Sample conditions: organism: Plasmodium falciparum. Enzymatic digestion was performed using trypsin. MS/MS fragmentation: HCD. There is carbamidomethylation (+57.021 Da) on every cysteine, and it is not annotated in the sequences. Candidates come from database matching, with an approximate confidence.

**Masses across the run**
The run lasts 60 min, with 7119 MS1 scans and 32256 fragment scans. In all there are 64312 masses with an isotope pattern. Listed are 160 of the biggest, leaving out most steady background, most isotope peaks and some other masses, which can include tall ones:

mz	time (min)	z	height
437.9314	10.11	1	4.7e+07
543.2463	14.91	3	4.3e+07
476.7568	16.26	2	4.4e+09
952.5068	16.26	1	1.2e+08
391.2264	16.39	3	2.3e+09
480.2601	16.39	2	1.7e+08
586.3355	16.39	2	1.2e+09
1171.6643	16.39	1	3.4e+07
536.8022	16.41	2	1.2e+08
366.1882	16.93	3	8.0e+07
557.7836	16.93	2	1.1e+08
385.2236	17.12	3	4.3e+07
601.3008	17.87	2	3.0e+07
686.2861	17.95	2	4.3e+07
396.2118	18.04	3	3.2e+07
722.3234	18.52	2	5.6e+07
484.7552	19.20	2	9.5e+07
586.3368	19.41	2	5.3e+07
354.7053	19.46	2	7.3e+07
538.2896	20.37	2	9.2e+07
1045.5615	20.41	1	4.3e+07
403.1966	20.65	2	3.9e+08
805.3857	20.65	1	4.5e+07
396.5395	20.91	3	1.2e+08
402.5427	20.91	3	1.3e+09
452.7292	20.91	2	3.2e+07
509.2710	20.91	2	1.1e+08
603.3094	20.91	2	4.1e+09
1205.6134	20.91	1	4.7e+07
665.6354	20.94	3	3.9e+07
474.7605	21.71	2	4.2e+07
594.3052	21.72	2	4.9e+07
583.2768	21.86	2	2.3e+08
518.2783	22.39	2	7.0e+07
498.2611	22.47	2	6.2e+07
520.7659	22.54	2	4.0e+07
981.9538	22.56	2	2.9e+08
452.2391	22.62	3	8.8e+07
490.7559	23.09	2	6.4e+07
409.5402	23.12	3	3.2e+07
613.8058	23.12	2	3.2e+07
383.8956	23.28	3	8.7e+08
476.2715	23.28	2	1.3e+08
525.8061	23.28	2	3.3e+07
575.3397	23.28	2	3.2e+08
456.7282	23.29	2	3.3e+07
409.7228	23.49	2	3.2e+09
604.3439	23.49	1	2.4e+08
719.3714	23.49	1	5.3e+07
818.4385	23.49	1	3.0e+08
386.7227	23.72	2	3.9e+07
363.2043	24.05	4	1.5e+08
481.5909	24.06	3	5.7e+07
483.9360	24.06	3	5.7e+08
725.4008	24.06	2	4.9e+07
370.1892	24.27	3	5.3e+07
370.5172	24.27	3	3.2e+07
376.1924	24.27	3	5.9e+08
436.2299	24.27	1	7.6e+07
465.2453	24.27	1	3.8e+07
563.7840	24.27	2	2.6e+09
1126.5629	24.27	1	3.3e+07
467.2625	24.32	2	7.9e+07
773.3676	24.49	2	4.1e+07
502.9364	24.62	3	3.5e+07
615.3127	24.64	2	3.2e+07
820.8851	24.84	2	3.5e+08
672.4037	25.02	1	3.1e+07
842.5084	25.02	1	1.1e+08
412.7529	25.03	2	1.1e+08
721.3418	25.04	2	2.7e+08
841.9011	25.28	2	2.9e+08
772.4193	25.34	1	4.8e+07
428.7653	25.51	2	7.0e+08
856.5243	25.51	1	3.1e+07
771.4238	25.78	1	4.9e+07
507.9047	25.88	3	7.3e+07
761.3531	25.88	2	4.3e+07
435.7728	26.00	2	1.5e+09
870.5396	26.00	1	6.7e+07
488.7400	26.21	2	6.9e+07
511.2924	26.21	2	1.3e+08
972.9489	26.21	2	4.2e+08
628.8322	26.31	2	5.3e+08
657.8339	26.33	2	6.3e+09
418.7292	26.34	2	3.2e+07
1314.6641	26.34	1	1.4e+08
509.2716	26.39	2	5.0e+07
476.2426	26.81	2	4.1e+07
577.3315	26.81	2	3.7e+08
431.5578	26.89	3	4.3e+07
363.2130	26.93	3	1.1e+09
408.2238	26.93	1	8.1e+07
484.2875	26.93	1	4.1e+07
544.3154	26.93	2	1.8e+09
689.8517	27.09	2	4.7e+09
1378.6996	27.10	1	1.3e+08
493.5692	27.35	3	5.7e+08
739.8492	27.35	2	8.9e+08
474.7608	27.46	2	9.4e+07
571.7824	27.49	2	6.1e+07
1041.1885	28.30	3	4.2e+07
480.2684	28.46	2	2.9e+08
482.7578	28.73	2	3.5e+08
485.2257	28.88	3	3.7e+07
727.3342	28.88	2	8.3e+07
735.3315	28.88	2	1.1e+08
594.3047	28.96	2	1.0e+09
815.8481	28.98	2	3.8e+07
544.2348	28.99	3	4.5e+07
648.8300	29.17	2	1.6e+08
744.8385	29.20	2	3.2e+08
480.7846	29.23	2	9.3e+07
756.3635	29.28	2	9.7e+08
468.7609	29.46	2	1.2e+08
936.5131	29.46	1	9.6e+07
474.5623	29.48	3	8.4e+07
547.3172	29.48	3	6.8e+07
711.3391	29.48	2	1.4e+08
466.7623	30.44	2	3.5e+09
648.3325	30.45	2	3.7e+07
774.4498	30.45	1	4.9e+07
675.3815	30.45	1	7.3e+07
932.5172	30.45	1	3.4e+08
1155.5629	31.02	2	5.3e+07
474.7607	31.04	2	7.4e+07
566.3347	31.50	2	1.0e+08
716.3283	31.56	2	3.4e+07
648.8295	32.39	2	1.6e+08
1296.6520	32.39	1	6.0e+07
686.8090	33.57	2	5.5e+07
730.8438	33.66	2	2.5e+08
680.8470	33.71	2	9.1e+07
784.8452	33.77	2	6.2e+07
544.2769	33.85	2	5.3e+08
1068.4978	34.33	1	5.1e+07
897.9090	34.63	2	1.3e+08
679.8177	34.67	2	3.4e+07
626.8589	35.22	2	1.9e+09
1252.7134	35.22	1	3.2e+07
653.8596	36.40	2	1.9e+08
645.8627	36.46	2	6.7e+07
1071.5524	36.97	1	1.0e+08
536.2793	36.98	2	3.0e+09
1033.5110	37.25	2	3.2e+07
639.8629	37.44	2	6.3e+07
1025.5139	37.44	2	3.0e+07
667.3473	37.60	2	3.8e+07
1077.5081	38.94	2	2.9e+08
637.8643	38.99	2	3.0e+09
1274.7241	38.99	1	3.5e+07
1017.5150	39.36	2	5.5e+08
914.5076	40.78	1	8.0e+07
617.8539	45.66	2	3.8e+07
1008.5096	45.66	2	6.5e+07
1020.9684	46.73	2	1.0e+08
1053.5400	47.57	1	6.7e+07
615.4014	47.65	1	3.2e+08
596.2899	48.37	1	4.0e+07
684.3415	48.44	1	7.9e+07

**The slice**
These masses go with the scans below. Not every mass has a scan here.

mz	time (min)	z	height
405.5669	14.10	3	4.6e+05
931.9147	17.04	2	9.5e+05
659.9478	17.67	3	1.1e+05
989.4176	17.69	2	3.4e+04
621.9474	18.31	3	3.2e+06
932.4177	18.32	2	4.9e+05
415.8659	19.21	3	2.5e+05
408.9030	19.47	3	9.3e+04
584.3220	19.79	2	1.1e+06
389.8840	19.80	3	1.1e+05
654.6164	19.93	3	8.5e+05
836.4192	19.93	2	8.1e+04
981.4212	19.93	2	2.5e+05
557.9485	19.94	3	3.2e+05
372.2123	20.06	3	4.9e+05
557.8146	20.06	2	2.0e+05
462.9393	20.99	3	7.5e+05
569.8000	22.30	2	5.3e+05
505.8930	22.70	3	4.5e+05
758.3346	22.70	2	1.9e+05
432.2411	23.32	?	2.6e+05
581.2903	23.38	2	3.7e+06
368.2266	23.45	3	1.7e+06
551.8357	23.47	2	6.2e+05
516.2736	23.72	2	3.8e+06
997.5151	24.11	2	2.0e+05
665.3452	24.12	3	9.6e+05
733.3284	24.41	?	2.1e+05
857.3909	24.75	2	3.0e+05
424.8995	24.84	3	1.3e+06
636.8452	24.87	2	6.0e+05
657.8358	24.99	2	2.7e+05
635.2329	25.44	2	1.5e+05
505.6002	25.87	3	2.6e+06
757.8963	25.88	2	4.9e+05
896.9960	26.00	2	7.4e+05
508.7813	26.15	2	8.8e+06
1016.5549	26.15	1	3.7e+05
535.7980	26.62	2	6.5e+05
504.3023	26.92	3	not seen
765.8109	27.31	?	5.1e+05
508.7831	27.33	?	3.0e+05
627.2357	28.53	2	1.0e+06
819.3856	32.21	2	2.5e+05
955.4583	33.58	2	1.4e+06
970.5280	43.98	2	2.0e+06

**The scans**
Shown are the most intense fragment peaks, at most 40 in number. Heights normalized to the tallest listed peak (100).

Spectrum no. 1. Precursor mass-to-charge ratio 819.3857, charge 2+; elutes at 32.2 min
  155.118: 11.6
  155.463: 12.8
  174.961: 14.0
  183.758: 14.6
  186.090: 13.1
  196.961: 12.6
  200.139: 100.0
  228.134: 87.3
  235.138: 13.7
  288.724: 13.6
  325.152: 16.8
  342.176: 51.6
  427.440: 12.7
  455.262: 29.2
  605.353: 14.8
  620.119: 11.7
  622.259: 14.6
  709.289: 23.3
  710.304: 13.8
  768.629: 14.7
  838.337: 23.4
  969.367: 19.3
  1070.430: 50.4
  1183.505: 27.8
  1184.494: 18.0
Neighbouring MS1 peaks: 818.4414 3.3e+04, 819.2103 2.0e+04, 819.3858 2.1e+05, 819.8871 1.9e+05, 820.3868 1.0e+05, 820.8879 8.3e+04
Top hit: NINILTMESSNCNK, 99%
Fragment annotation: a2 at 200.139 | b2 at 228.134 | b3 at 342.176 | y9 at 1070.430 | b4 at 455.262 | y10 at 1183.505 | y7 at 838.337 | y6 at 709.289 | y8 at 969.367 | b3-NH3 at 325.152 | y5 at 622.259

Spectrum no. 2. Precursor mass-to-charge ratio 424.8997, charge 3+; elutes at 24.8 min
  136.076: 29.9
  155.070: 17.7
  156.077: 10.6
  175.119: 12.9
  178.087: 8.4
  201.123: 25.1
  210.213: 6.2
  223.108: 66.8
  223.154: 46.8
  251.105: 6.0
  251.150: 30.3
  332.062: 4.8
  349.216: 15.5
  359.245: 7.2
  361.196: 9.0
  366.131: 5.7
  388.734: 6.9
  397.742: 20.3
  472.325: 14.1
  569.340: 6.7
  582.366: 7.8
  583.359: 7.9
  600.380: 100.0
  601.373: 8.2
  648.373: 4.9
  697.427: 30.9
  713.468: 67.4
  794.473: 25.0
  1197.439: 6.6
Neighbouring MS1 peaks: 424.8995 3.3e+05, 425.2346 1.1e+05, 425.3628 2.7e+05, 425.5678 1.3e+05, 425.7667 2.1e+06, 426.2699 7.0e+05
Top hit: SYDIPPPKLDK, 99%
Fragment annotation: y5 at 600.380 | a2 at 223.108 | y6 at 697.427 | Imm-Y at 136.076 | y7 at 794.473 | y7++ at 397.742 | y6++ at 349.216 | y5-H2O at 582.366 | y7-H2O++ at 388.734 | b2 at 251.105 | b3 at 366.131 | int(PPPKLD) at 648.373

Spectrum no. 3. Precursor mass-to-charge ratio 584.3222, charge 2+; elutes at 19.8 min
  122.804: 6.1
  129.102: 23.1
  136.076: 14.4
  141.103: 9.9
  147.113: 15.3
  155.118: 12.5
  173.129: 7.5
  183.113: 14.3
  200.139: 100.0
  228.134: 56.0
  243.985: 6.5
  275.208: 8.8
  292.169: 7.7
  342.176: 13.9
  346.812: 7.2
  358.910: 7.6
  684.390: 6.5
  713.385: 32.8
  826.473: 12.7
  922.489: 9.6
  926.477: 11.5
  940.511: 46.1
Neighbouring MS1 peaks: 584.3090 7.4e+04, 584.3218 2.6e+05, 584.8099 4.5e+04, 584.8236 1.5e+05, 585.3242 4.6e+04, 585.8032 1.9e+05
Top hit: NLNISSTYKK, 99%
Fragment annotation: a2 at 200.139 | b2 at 228.134 | y8 at 940.511 | y6 at 713.385 | y1-H2O at 129.102 | y1 at 147.113 | Imm-Y at 136.076 | b3 at 342.176 | y7 at 826.473 | y2 at 275.208

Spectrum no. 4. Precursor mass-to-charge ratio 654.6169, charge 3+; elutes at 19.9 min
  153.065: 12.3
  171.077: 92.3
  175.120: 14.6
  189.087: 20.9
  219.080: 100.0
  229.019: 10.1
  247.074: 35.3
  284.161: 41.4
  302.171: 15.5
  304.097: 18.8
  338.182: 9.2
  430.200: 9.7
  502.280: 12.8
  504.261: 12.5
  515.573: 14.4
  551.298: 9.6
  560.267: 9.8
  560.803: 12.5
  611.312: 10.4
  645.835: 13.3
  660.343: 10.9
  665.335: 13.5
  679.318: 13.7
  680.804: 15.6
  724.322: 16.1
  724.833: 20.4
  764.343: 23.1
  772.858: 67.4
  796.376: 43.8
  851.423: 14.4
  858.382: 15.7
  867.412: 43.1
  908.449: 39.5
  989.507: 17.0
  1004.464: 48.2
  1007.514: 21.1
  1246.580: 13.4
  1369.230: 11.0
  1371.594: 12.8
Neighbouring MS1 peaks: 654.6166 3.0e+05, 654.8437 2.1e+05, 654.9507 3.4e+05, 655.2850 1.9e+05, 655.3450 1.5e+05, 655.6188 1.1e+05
Top hit: DMGNPSNNQHAMNNVYR, 99%
Fragment annotation: a2 at 219.080 | y13++ at 772.858 | y8 at 1004.464 | y6 at 796.376 | y7 at 867.412 | b2 at 247.074 | y13-NH3++ at 764.343 | b3 at 304.097 | y12++ at 724.322 | y15++ at 858.382 | y11++ at 680.804 | y1 at 175.120 | y5 at 665.335 | y10 at 1246.580 | y4 at 551.298 | y2 at 338.182

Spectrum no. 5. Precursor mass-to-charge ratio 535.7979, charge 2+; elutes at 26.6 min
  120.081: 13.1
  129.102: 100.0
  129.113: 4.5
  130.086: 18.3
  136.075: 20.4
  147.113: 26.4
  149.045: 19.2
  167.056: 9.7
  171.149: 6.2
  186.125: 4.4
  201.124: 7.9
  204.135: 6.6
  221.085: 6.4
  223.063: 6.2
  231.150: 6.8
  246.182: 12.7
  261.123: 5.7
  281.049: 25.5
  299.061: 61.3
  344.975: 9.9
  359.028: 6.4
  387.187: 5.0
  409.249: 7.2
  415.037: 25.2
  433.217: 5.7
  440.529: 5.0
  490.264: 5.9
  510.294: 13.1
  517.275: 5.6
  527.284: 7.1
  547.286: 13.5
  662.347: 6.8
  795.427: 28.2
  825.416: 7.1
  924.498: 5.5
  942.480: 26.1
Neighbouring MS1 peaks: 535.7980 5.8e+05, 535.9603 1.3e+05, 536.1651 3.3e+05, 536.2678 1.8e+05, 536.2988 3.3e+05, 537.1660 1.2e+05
Top hit: KFGIDTYVK, 99%
Fragment annotation: y1-H2O at 129.102 | y7 at 795.427 | y1 at 147.113 | Imm-Y at 136.075 | y1-NH3 at 130.086 | y4 at 510.294 | Imm-F at 120.081 | y2 at 246.182 | y3 at 409.249 | precursor-NH3++ at 527.284 | b7 at 825.416 | b6 at 662.347 | int(GIDT) at 387.187

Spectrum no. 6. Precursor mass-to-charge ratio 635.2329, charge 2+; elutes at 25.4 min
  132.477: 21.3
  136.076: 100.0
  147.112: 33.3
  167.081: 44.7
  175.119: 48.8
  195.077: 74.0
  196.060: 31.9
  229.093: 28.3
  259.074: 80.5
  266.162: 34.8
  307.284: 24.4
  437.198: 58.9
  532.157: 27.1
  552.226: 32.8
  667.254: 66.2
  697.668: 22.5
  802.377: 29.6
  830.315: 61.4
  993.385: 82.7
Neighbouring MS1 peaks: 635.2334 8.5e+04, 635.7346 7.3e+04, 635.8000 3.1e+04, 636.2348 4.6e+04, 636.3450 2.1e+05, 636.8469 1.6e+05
Top hit: EM[Oxidation]YYDDMMR, 99%
Fragment annotation: Imm-Y at 136.076 | y7 at 993.385 | b2-H2O at 259.074 | y5 at 667.254 | y6 at 830.315 | y3 at 437.198 | y1 at 175.119 | y4 at 552.226

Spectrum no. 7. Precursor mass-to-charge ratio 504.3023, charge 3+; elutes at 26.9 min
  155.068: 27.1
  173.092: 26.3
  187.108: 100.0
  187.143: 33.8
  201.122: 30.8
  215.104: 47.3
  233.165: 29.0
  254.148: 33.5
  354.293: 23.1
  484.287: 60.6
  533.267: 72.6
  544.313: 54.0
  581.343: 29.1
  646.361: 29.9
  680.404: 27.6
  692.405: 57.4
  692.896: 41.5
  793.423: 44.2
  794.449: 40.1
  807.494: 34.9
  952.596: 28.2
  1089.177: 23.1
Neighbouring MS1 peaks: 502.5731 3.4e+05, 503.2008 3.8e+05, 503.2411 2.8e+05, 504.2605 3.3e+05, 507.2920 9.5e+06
Top hit: none found

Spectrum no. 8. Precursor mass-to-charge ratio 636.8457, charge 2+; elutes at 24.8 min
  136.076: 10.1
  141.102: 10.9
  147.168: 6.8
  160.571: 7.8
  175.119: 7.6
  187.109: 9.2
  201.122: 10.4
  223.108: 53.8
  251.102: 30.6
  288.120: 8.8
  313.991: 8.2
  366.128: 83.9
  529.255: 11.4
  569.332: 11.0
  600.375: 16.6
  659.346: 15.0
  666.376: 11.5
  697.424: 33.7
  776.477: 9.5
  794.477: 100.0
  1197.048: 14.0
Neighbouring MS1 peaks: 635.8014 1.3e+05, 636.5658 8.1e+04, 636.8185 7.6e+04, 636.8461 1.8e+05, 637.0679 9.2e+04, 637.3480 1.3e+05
Same neutral mass as scan 2, in a different charge state and at about the same time. Shared peaks include that scan's b2, b3, y5, y6 and y7.
Top hit: SYDIPPPKLDK, 99%
Fragment annotation: y7 at 794.477 | b3 at 366.128 | a2 at 223.108 | y6 at 697.424 | b2 at 251.102 | y5 at 600.375 | Imm-Y at 136.076

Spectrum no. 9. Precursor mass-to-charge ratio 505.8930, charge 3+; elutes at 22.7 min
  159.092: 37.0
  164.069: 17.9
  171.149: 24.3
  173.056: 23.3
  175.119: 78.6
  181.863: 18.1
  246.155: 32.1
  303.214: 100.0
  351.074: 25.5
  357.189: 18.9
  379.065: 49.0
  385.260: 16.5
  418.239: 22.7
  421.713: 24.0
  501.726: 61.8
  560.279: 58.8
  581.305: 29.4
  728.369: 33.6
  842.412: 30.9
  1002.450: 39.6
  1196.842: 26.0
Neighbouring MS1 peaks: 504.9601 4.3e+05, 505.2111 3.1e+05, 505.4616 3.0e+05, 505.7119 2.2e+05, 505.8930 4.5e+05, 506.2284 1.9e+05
Top hit: GDNNICNFYDKR, 99%
Fragment annotation: y2 at 303.214 | y1 at 175.119 | y7++ at 501.726 | y7 at 1002.450 | y5 at 728.369 | y6 at 842.412 | y4 at 581.305 | y6++ at 421.713 | b2 at 173.056 | y3 at 418.239

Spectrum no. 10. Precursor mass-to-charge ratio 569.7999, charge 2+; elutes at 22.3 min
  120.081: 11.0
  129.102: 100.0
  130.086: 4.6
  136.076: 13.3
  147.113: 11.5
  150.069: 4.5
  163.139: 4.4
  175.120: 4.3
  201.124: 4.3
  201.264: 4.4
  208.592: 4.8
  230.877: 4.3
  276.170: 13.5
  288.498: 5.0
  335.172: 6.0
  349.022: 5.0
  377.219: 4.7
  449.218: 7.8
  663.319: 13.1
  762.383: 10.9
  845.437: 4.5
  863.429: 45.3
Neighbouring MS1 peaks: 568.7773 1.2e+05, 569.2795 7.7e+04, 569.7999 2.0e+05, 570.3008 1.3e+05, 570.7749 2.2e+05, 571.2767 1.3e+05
Top hit: FKTVDVNGMK, 99%
Fragment annotation: y1-H2O at 129.102 | y8 at 863.429 | b2 at 276.170 | y6 at 663.319 | y1 at 147.113 | Imm-F at 120.081 | y7 at 762.383 | y4 at 449.218 | y3 at 335.172 | b3 at 377.219 | y1-NH3 at 130.086 | int(TV) at 201.124

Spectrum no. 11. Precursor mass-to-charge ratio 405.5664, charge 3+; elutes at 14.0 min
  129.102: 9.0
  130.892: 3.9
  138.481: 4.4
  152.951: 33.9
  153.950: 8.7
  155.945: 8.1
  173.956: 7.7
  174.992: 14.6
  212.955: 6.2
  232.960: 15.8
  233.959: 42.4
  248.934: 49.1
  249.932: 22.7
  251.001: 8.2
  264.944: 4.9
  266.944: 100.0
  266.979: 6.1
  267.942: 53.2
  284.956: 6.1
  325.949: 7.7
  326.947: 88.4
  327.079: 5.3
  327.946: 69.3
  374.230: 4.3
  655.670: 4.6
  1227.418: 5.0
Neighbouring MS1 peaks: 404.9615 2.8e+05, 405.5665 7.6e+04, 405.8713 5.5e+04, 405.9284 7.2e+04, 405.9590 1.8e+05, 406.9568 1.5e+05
Top hit: unidentified

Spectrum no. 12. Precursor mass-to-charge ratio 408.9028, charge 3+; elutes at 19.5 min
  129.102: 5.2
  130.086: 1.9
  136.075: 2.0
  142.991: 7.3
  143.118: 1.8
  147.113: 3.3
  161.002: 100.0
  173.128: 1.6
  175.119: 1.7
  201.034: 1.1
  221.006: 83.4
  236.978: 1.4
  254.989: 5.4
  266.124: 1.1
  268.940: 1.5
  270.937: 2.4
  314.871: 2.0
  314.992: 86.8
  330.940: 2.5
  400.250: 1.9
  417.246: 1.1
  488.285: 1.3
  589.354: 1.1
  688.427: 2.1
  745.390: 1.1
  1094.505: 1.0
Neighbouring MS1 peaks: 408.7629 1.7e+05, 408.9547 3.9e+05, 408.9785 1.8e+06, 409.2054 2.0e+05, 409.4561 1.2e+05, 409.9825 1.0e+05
Top hit: none found

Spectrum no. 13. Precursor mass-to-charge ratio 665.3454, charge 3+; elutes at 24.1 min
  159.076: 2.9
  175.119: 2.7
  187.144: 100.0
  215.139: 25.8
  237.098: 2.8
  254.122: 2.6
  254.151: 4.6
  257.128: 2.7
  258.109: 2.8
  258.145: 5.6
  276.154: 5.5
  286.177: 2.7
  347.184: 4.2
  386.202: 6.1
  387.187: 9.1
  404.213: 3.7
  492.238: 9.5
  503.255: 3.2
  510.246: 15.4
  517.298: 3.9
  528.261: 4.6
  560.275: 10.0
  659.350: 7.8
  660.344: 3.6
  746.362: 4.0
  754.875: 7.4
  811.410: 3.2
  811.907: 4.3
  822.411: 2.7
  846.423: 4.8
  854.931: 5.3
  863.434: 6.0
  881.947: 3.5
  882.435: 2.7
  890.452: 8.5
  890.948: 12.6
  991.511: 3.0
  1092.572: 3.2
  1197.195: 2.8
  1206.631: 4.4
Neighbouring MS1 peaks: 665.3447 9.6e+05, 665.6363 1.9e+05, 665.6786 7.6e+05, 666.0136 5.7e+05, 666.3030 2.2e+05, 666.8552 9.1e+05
Top hit: TLASLNSTNTKNTMIQEK, 99%
Fragment annotation: a2 at 187.144 | b2 at 215.139 | y16++ isotope at 890.948 | y3-NH3 at 387.187 | y16++ at 890.452 | precursor-H2O+++ at 659.350 | y13++ at 754.875 | y3-H2O at 386.202 | y7 at 863.434 | y2-H2O at 258.145 | y2 at 276.154 | y15++ at 854.931 | y15-NH3++ at 846.423 | y10 at 1206.631 | y14++ isotope at 811.907 | y13-NH3++ at 746.362 | y4 at 517.298 | y3 at 404.213 | y16-NH3++ at 881.947 | y14++ at 811.410 | y9 at 1092.572 | y8 at 991.511 | int(AS) at 159.076 | int(QE) at 258.109 | b3 at 286.177

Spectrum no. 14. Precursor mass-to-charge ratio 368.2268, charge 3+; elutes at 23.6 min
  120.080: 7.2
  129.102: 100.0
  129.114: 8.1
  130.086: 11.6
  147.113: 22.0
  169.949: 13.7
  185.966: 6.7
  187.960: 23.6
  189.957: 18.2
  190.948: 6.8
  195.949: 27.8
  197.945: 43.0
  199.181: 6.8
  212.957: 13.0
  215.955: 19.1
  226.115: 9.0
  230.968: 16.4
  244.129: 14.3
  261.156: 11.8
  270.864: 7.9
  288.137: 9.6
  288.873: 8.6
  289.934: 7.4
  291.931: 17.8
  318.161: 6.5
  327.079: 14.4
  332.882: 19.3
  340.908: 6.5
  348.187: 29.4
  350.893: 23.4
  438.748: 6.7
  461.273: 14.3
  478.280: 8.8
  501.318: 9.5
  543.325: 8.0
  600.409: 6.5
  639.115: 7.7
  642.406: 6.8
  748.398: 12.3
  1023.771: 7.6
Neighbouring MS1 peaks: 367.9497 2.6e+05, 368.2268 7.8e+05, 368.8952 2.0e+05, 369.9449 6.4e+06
Top hit: ILKGMVISNK, 99%
Fragment annotation: y1-H2O at 129.102 | y3 at 348.187 | y1 at 147.113 | y2-NH3 at 244.129 | y4 at 461.273 | y7 at 748.398 | y2 at 261.156 | y1-NH3 at 130.086 | int(GMV) at 288.137 | b5 at 543.325 | a2 at 199.181 | b6 at 642.406 | y8++ at 438.748

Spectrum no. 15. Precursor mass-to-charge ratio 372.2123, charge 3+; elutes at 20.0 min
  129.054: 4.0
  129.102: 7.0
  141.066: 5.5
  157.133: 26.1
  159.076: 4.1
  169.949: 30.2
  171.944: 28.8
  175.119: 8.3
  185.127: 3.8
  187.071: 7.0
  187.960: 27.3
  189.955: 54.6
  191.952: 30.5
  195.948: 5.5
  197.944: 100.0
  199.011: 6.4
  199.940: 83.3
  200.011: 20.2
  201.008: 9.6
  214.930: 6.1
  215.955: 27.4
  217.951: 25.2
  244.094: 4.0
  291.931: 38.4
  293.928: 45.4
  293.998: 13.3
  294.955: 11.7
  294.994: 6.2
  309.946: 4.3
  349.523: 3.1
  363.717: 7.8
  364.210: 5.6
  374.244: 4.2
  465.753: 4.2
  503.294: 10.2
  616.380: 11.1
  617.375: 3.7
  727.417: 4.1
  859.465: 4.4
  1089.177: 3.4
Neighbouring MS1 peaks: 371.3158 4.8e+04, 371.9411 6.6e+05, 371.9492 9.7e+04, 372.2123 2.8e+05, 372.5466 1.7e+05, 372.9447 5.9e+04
Top hit: AIADQLEAKR, 90%
Fragment annotation: a2 at 157.133 | y5 at 616.380 | y4 at 503.294 | y1 at 175.119 | y6-H2O++ at 363.717 | y6-NH3++ at 364.210 | y7 at 859.465 | y3 at 374.244 | y8++ at 465.753 | y6-NH3 at 727.417 | b2 at 185.127

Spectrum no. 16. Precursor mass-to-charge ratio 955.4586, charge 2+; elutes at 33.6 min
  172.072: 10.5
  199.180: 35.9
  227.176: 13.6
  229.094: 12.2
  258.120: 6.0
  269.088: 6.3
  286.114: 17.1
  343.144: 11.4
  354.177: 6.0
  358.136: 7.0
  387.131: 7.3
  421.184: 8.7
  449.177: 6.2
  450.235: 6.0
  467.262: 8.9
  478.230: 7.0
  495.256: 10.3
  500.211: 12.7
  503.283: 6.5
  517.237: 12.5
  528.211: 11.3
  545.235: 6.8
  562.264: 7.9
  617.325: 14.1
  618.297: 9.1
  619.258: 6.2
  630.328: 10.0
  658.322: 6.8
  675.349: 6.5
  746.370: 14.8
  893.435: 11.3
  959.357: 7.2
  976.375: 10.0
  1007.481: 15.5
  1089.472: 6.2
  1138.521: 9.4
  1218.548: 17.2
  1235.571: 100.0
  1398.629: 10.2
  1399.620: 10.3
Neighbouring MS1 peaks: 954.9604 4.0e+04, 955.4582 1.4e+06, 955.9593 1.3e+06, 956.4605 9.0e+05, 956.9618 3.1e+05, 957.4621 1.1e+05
Top hit: LIGNNYPMNFENNEIK, 99%
Fragment annotation: y10 at 1235.571 | a2 at 199.180 | y10-NH3 at 1218.548 | int(GNN) at 286.114 | y8 at 1007.481 | y6 at 746.370 | y5 at 617.325 | b2 at 227.176 | int(NN) at 229.094 | int(PMN) at 343.144 | y7 at 893.435 | int(GN) at 172.072 | b5-NH3 at 495.256 | y11 at 1398.629 | y9 at 1138.521 | y10++ at 618.297 | int(ENN) at 358.136 | b6-NH3 at 658.322 | b6 at 675.349 | y4 at 503.283 | int(GNNY) at 449.177 | int(PMNFE) at 619.258

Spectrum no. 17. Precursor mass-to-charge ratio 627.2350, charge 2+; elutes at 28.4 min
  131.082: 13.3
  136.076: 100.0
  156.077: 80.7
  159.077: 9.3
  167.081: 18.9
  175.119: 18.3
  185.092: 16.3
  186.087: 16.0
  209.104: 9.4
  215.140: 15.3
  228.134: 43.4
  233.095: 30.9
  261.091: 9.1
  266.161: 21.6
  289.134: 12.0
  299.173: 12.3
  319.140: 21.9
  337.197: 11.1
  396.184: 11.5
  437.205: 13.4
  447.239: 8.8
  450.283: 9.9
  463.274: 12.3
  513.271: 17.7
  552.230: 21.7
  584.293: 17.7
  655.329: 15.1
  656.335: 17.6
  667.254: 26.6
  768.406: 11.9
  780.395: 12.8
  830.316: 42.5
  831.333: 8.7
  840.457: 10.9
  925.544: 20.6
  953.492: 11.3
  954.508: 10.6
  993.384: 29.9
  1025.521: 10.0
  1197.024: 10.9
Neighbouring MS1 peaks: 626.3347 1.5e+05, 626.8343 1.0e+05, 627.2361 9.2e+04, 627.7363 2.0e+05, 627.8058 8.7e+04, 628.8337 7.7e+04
Against scan 6, this peptide measures about 16.00 Da lighter. Recurring here: that scan's y1, y3, y4, y5, y6 and y7.
Top hit: EMYYDDMMR, 99%
Fragment annotation: Imm-Y at 136.076 | y6 at 830.316 | a2 at 233.095 | y7 at 993.384 | y5 at 667.254 | y4 at 552.230 | y1 at 175.119 | y3 at 437.205 | y2-NH3 at 289.134 | b2 at 261.091

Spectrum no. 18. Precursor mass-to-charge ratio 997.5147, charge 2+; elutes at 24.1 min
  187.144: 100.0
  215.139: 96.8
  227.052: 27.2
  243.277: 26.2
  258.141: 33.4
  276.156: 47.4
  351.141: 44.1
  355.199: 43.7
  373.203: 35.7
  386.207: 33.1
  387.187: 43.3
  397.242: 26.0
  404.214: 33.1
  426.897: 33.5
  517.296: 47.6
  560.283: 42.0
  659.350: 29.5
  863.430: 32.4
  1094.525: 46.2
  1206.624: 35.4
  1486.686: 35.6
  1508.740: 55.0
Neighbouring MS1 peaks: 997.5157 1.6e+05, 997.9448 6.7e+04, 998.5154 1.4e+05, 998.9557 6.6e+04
Same neutral mass as scan 13, at another charge and at about the same time. The peaks in common include scan 13's b2, y2, y3, y4, y7 and y10.
Top hit: TLASLNSTNTKNTMIQEK, 90%
Fragment annotation: a2 at 187.144 | b2 at 215.139 | y13 at 1508.740 | y4 at 517.296 | y2 at 276.156 | b4-H2O at 355.199 | y3-NH3 at 387.187 | y10 at 1206.624 | y3-H2O at 386.207 | y3 at 404.214 | y7 at 863.430

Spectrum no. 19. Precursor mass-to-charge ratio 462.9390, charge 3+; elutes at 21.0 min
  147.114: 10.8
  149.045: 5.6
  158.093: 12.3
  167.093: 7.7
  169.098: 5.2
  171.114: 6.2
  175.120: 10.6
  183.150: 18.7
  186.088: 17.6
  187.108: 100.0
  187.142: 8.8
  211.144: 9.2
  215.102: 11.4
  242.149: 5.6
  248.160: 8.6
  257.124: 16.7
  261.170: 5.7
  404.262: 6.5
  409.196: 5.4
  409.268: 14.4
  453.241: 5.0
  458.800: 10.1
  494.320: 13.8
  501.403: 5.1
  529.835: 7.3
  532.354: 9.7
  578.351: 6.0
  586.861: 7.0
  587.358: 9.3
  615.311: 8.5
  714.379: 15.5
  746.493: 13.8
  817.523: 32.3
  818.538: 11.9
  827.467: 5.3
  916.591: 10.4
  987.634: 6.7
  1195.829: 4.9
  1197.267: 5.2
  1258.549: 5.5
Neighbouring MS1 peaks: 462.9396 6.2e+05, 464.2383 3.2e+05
Top hit: DVNAAVATIKTKR, 99%
Fragment annotation: a2 at 187.108 | y7 at 817.523 | int(NA) at 186.088 | int(NAA) at 257.124 | y7++ at 409.268 | y6 at 746.493 | y9++ at 494.320 | y1-NH3 at 158.093 | b2 at 215.102 | y1 at 175.120 | y8 at 916.591 | y8++ at 458.800 | y4 at 532.354 | y11++ isotope at 587.358 | y10++ at 529.835 | y11++ at 586.861 | y9 at 987.634 | y3 at 404.262 | int(AV) at 171.114 | y11-NH3++ at 578.351 | int(AAV) at 242.149

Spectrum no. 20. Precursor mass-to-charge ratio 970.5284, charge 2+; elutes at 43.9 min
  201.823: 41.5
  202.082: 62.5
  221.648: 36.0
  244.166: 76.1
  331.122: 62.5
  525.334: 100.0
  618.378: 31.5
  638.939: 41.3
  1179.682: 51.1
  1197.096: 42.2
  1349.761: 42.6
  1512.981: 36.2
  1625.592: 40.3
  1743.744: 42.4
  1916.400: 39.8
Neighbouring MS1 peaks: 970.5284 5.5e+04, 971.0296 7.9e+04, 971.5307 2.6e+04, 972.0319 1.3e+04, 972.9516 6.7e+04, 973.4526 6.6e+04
Top hit: NSEFIGINALNLEPALPK, 90%
Fragment annotation: y5 at 525.334 | y2 at 244.166 | b2 at 202.082 | b3 at 331.122 | y11 at 1179.682 | y13 at 1349.761

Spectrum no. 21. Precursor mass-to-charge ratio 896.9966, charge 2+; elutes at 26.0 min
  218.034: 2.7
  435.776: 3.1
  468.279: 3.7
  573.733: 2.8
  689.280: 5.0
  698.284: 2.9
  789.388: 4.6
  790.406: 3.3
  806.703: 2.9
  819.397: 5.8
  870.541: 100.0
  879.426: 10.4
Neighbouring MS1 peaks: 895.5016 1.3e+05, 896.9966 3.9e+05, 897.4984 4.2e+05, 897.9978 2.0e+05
Top hit: no confident match

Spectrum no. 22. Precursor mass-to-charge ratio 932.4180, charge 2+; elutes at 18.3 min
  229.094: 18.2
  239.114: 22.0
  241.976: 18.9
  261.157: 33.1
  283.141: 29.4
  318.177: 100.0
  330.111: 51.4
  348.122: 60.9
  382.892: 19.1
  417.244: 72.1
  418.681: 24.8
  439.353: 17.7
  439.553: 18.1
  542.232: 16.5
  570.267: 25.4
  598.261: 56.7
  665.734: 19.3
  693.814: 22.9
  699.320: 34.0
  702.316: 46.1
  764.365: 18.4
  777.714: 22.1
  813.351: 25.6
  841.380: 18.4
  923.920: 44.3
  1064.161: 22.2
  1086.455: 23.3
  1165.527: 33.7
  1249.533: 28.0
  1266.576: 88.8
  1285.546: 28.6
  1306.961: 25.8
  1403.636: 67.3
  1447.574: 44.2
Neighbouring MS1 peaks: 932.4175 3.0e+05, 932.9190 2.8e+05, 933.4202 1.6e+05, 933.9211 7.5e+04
Top hit: MSEIHTNNENNYVGNK, 99%
Fragment annotation: y3 at 318.177 | y11 at 1266.576 | y4 at 417.244 | y12 at 1403.636 | b3 at 348.122 | b5 at 598.261 | b3-H2O at 330.111 | y12++ at 702.316 | precursor-NH3++ at 923.920 | b12 at 1447.574 | b6 at 699.320 | y10 at 1165.527 | y2 at 261.157 | y11-NH3 at 1249.533 | b7 at 813.351 | a5 at 570.267 | y12-NH3++ at 693.814 | int(HT) at 239.114 | int(NN) at 229.094

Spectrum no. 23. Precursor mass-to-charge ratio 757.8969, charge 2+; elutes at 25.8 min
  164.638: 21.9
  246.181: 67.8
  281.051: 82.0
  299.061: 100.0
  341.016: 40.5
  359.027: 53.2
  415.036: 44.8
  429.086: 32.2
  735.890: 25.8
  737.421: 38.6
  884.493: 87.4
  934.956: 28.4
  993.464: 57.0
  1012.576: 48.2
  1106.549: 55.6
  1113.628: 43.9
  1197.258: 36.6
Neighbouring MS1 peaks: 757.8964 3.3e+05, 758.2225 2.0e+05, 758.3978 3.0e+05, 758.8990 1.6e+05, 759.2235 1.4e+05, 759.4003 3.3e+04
Top hit: ATNDTKFTNLYVK, 99%
Fragment annotation: y7 at 884.493 | y2 at 246.181 | b9 at 993.464 | b10 at 1106.549 | y8 at 1012.576 | y9 at 1113.628 | y6 at 737.421

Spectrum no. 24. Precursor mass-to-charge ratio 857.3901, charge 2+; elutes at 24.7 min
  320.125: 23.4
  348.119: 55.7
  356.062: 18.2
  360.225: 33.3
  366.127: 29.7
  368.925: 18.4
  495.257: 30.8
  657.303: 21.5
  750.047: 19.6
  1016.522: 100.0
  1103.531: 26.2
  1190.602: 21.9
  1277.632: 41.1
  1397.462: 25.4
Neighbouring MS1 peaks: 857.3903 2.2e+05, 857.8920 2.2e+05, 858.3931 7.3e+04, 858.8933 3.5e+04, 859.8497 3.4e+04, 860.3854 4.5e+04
Top hit: DSYASSSPSMNNINVK, 90%
Fragment annotation: y9 at 1016.522 | b3-H2O at 348.119 | y12 at 1277.632 | y3 at 360.225 | b3 at 366.127 | y10 at 1103.531 | y11 at 1190.602 | int(PSMNNI) at 657.303

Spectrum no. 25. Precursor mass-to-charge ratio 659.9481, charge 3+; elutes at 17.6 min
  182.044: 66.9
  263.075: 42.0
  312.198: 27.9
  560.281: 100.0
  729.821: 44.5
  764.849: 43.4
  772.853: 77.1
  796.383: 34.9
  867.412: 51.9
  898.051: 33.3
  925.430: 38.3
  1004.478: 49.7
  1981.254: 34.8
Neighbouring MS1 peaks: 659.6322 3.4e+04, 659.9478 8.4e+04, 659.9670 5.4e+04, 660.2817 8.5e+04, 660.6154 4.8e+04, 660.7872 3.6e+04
Compared with scan 4, the neutral mass is about 15.99 Da heavier. Shared peaks include scan 4's y6, y7, y8 and y13++. Moved by the same mass: scan 4's b2 to 263.075.
Top hit: DM[Oxidation]GNPSNNQHAMNNVYR, 90%
Fragment annotation: y13++ at 772.853 | y7 at 867.412 | y8 at 1004.478 | b2 at 263.075 | y6 at 796.383

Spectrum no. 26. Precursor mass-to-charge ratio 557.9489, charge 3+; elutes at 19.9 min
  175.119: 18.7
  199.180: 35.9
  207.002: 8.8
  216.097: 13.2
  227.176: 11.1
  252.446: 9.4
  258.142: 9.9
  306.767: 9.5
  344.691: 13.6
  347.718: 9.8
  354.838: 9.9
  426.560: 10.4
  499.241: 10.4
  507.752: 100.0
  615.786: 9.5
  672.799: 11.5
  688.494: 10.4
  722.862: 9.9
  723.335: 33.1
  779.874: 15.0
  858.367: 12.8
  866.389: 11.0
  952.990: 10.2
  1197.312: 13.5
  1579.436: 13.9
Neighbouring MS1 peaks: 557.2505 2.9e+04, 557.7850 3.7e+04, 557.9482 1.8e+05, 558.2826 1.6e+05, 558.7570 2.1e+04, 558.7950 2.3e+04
Top hit: ILTNTDPNDEVERR, 99%
Fragment annotation: y8++ at 507.752 | a2 at 199.180 | y12++ at 723.335 | y1 at 175.119 | y13++ at 779.874 | y5++ at 344.691 | int(TN) at 216.097 | y11++ at 672.799 | b2 at 227.176 | y8-NH3++ at 499.241 | y10++ at 615.786

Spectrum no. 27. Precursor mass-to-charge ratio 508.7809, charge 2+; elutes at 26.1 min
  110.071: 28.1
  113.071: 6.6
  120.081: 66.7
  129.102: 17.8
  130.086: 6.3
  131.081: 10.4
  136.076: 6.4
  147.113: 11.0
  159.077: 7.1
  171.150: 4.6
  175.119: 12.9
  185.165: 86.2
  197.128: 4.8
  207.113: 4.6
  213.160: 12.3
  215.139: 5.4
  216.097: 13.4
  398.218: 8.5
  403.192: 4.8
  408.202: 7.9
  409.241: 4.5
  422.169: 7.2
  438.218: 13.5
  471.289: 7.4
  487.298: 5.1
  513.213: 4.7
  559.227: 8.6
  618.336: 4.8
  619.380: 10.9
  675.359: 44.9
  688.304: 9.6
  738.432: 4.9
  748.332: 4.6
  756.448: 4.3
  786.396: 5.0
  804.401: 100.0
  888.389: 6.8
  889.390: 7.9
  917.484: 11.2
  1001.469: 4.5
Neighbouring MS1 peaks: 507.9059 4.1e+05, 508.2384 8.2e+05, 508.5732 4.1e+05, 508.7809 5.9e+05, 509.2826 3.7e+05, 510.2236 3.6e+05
Top hit: VIEGMNVVR, 99%
Fragment annotation: y7 at 804.401 | a2 at 185.165 | y6 at 675.359 | y1 at 175.119 | b2 at 213.160 | y8 at 917.484 | y4 at 487.298 | y7-H2O at 786.396 | y5 at 618.336
Likely co-fragmented peptide: GTFSQLSELHCDK [z=3] - y1 at 147.113 | b2 at 159.077 | y3 at 422.169 | y4 at 559.227 | y7 at 888.389 | y8 at 1001.469

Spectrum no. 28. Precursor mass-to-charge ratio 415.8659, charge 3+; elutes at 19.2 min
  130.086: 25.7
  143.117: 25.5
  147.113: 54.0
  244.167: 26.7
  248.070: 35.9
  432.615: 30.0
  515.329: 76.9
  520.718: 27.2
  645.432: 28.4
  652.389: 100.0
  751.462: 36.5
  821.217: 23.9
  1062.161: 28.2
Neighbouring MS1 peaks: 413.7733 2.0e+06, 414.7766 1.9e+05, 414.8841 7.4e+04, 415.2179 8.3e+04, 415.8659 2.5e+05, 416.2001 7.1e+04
Top hit: SCSCVHNIIR, 90%
Fragment annotation: y5 at 652.389 | y4 at 515.329 | y6 at 751.462 | b2 at 248.070

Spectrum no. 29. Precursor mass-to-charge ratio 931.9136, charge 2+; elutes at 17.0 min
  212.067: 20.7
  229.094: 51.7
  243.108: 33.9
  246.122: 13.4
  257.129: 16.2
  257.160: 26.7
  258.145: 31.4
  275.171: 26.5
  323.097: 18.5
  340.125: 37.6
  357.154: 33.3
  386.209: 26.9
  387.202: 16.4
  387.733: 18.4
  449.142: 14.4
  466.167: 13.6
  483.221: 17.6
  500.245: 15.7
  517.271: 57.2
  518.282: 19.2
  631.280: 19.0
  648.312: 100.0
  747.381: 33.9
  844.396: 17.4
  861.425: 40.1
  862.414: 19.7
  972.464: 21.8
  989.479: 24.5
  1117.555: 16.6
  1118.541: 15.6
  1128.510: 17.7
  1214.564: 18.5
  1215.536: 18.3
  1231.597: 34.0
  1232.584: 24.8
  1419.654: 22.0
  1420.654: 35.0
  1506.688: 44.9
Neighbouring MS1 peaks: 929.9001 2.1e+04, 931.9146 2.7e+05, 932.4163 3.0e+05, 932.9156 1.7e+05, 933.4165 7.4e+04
Top hit: NNQSGMNQQNVMNQQK, 99%
Fragment annotation: y5 at 648.312 | y4 at 517.271 | b2 at 229.094 | y13 at 1506.688 | y7 at 861.425 | b3-NH3 at 340.125 | y12 isotope at 1420.654 | y10 at 1231.597 | int(NQ) at 243.108 | y6 at 747.381 | b3 at 357.154 | y2-NH3 at 258.145 | y3-NH3 at 386.209 | y2-H2O at 257.160 | y2 at 275.171 | y8 at 989.479 | y12 at 1419.654 | y8-NH3 at 972.464 | b2-NH3 at 212.067 | y5-NH3 at 631.280 | y10-NH3 at 1214.564 | b11 at 1215.536 | y7-NH3 at 844.396 | y9 at 1117.555 | y4-NH3 at 500.245

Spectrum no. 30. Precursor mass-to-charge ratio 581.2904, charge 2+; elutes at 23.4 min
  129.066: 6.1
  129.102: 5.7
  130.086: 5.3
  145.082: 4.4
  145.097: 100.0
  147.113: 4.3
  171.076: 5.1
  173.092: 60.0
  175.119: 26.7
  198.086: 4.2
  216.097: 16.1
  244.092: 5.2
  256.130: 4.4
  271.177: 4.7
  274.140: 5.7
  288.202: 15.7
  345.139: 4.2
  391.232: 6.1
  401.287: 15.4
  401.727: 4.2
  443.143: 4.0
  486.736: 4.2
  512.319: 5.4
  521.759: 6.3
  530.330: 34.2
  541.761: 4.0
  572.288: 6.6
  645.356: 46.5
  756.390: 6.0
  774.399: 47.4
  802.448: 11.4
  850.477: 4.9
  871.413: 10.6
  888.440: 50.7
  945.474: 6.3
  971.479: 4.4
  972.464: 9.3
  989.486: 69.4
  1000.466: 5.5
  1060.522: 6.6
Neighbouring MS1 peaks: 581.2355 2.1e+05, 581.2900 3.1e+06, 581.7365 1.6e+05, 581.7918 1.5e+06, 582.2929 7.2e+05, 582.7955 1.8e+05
Top hit: TATNEDELLR, 99%
Fragment annotation: a2 at 145.097 | y8 at 989.486 | b2 at 173.092 | y7 at 888.440 | y6 at 774.399 | y5 at 645.356 | y4 at 530.330 | y1 at 175.119 | int(TN) at 216.097 | y2 at 288.202 | y3 at 401.287 | y7-NH3 at 871.413 | y8-NH3 at 972.464 | precursor-H2O++ at 572.288 | y9 at 1060.522 | y9-H2O++ at 521.759 | y6-H2O at 756.390 | b3 at 274.140 | y4-H2O at 512.319 | int(NE) at 244.092 | y2-NH3 at 271.177 | y8-H2O at 971.479 | b3-H2O at 256.130 | int(TNE) at 345.139 | int(TN-H2O) at 198.086 | y8-NH3++ at 486.736

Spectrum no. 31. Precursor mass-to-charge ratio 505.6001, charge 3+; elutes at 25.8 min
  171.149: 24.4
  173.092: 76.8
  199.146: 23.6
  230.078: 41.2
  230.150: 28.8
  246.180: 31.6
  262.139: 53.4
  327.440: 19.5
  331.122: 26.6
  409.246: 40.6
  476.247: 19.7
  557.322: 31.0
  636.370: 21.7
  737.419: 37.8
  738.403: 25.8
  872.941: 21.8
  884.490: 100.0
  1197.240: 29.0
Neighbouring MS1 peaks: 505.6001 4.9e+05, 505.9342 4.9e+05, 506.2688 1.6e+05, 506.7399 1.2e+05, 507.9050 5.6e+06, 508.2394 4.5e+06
Same neutral mass as scan 23, in a different charge state and at about the same time. Recurring here: that scan's y2, y6 and y7.
Top hit: ATNDTKFTNLYVK, 99%
Fragment annotation: y7 at 884.490 | b2 at 173.092 | int(ND) at 230.078 | y3 at 409.246 | y6 at 737.419 | y2 at 246.180 | y9++ at 557.322 | int(TK) at 230.150 | int(TND) at 331.122 | y5 at 636.370

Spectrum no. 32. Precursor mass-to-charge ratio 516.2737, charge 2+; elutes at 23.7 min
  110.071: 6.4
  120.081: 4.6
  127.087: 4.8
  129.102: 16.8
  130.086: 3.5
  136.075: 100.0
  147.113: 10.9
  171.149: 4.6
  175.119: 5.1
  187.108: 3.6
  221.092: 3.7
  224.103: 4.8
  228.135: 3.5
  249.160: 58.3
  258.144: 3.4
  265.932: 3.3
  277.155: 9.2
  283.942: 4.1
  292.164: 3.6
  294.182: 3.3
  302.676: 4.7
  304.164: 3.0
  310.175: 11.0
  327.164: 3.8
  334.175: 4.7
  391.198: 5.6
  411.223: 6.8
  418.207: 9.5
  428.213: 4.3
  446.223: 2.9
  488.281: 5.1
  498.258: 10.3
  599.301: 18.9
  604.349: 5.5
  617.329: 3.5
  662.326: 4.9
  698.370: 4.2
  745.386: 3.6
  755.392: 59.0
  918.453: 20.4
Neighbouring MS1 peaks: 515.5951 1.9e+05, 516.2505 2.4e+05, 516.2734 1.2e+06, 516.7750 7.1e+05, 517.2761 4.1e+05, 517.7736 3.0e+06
Top hit: LYGVTSTYK, 99%
Fragment annotation: Imm-Y at 136.075 | y7 at 755.392 | a2 at 249.160 | y8 at 918.453 | y5 at 599.301 | y1-H2O at 129.102 | y2 at 310.175 | y1 at 147.113 | y4 at 498.258 | b2 at 277.155 | y3 at 411.223 | b3 at 334.175 | y6 at 698.370 | int(YG) at 221.092 | y2-H2O at 292.164 | y1-NH3 at 130.086 | int(GVT) at 258.144

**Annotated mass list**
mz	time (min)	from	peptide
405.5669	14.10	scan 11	unknown
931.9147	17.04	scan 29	NNQSGMNQQNVMNQQK
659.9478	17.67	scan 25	DM[Oxidation]GNPSNNQHAMNNVYR
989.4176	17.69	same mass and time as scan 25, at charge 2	DM[Oxidation]GNPSNNQHAMNNVYR
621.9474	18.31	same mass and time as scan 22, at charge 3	MSEIHTNNENNYVGNK
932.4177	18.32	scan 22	MSEIHTNNENNYVGNK
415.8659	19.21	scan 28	SCSCVHNIIR
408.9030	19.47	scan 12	unknown
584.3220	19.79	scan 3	NLNISSTYKK
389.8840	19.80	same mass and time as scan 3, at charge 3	NLNISSTYKK
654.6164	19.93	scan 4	DMGNPSNNQHAMNNVYR
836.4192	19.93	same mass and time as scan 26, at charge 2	ILTNTDPNDEVERR
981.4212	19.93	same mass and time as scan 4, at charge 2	DMGNPSNNQHAMNNVYR
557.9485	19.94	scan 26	ILTNTDPNDEVERR
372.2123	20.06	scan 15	AIADQLEAKR
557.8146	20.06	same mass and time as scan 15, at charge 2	AIADQLEAKR
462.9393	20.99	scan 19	DVNAAVATIKTKR
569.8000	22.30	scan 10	FKTVDVNGMK
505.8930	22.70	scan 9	GDNNICNFYDKR
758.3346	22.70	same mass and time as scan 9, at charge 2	GDNNICNFYDKR
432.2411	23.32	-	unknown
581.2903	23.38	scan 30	TATNEDELLR
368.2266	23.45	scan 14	ILKGMVISNK
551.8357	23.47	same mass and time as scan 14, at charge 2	ILKGMVISNK
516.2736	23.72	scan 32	LYGVTSTYK
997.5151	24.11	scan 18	TLASLNSTNTKNTMIQEK
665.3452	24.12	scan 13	TLASLNSTNTKNTMIQEK
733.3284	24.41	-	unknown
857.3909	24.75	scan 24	DSYASSSPSMNNINVK
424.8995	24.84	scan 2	SYDIPPPKLDK
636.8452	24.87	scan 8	SYDIPPPKLDK
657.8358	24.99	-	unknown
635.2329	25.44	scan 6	EM[Oxidation]YYDDMMR
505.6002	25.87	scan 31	ATNDTKFTNLYVK
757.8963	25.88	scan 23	ATNDTKFTNLYVK
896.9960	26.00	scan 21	unknown
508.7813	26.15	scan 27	VIEGMNVVR
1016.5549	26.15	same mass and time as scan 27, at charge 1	VIEGMNVVR
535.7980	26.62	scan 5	KFGIDTYVK
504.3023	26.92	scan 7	unknown
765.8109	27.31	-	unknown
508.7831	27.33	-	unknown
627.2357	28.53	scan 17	EMYYDDMMR
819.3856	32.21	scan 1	NINILTMESSNCNK
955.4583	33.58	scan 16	LIGNNYPMNFENNEIK
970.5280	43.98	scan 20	NSEFIGINALNLEPALPK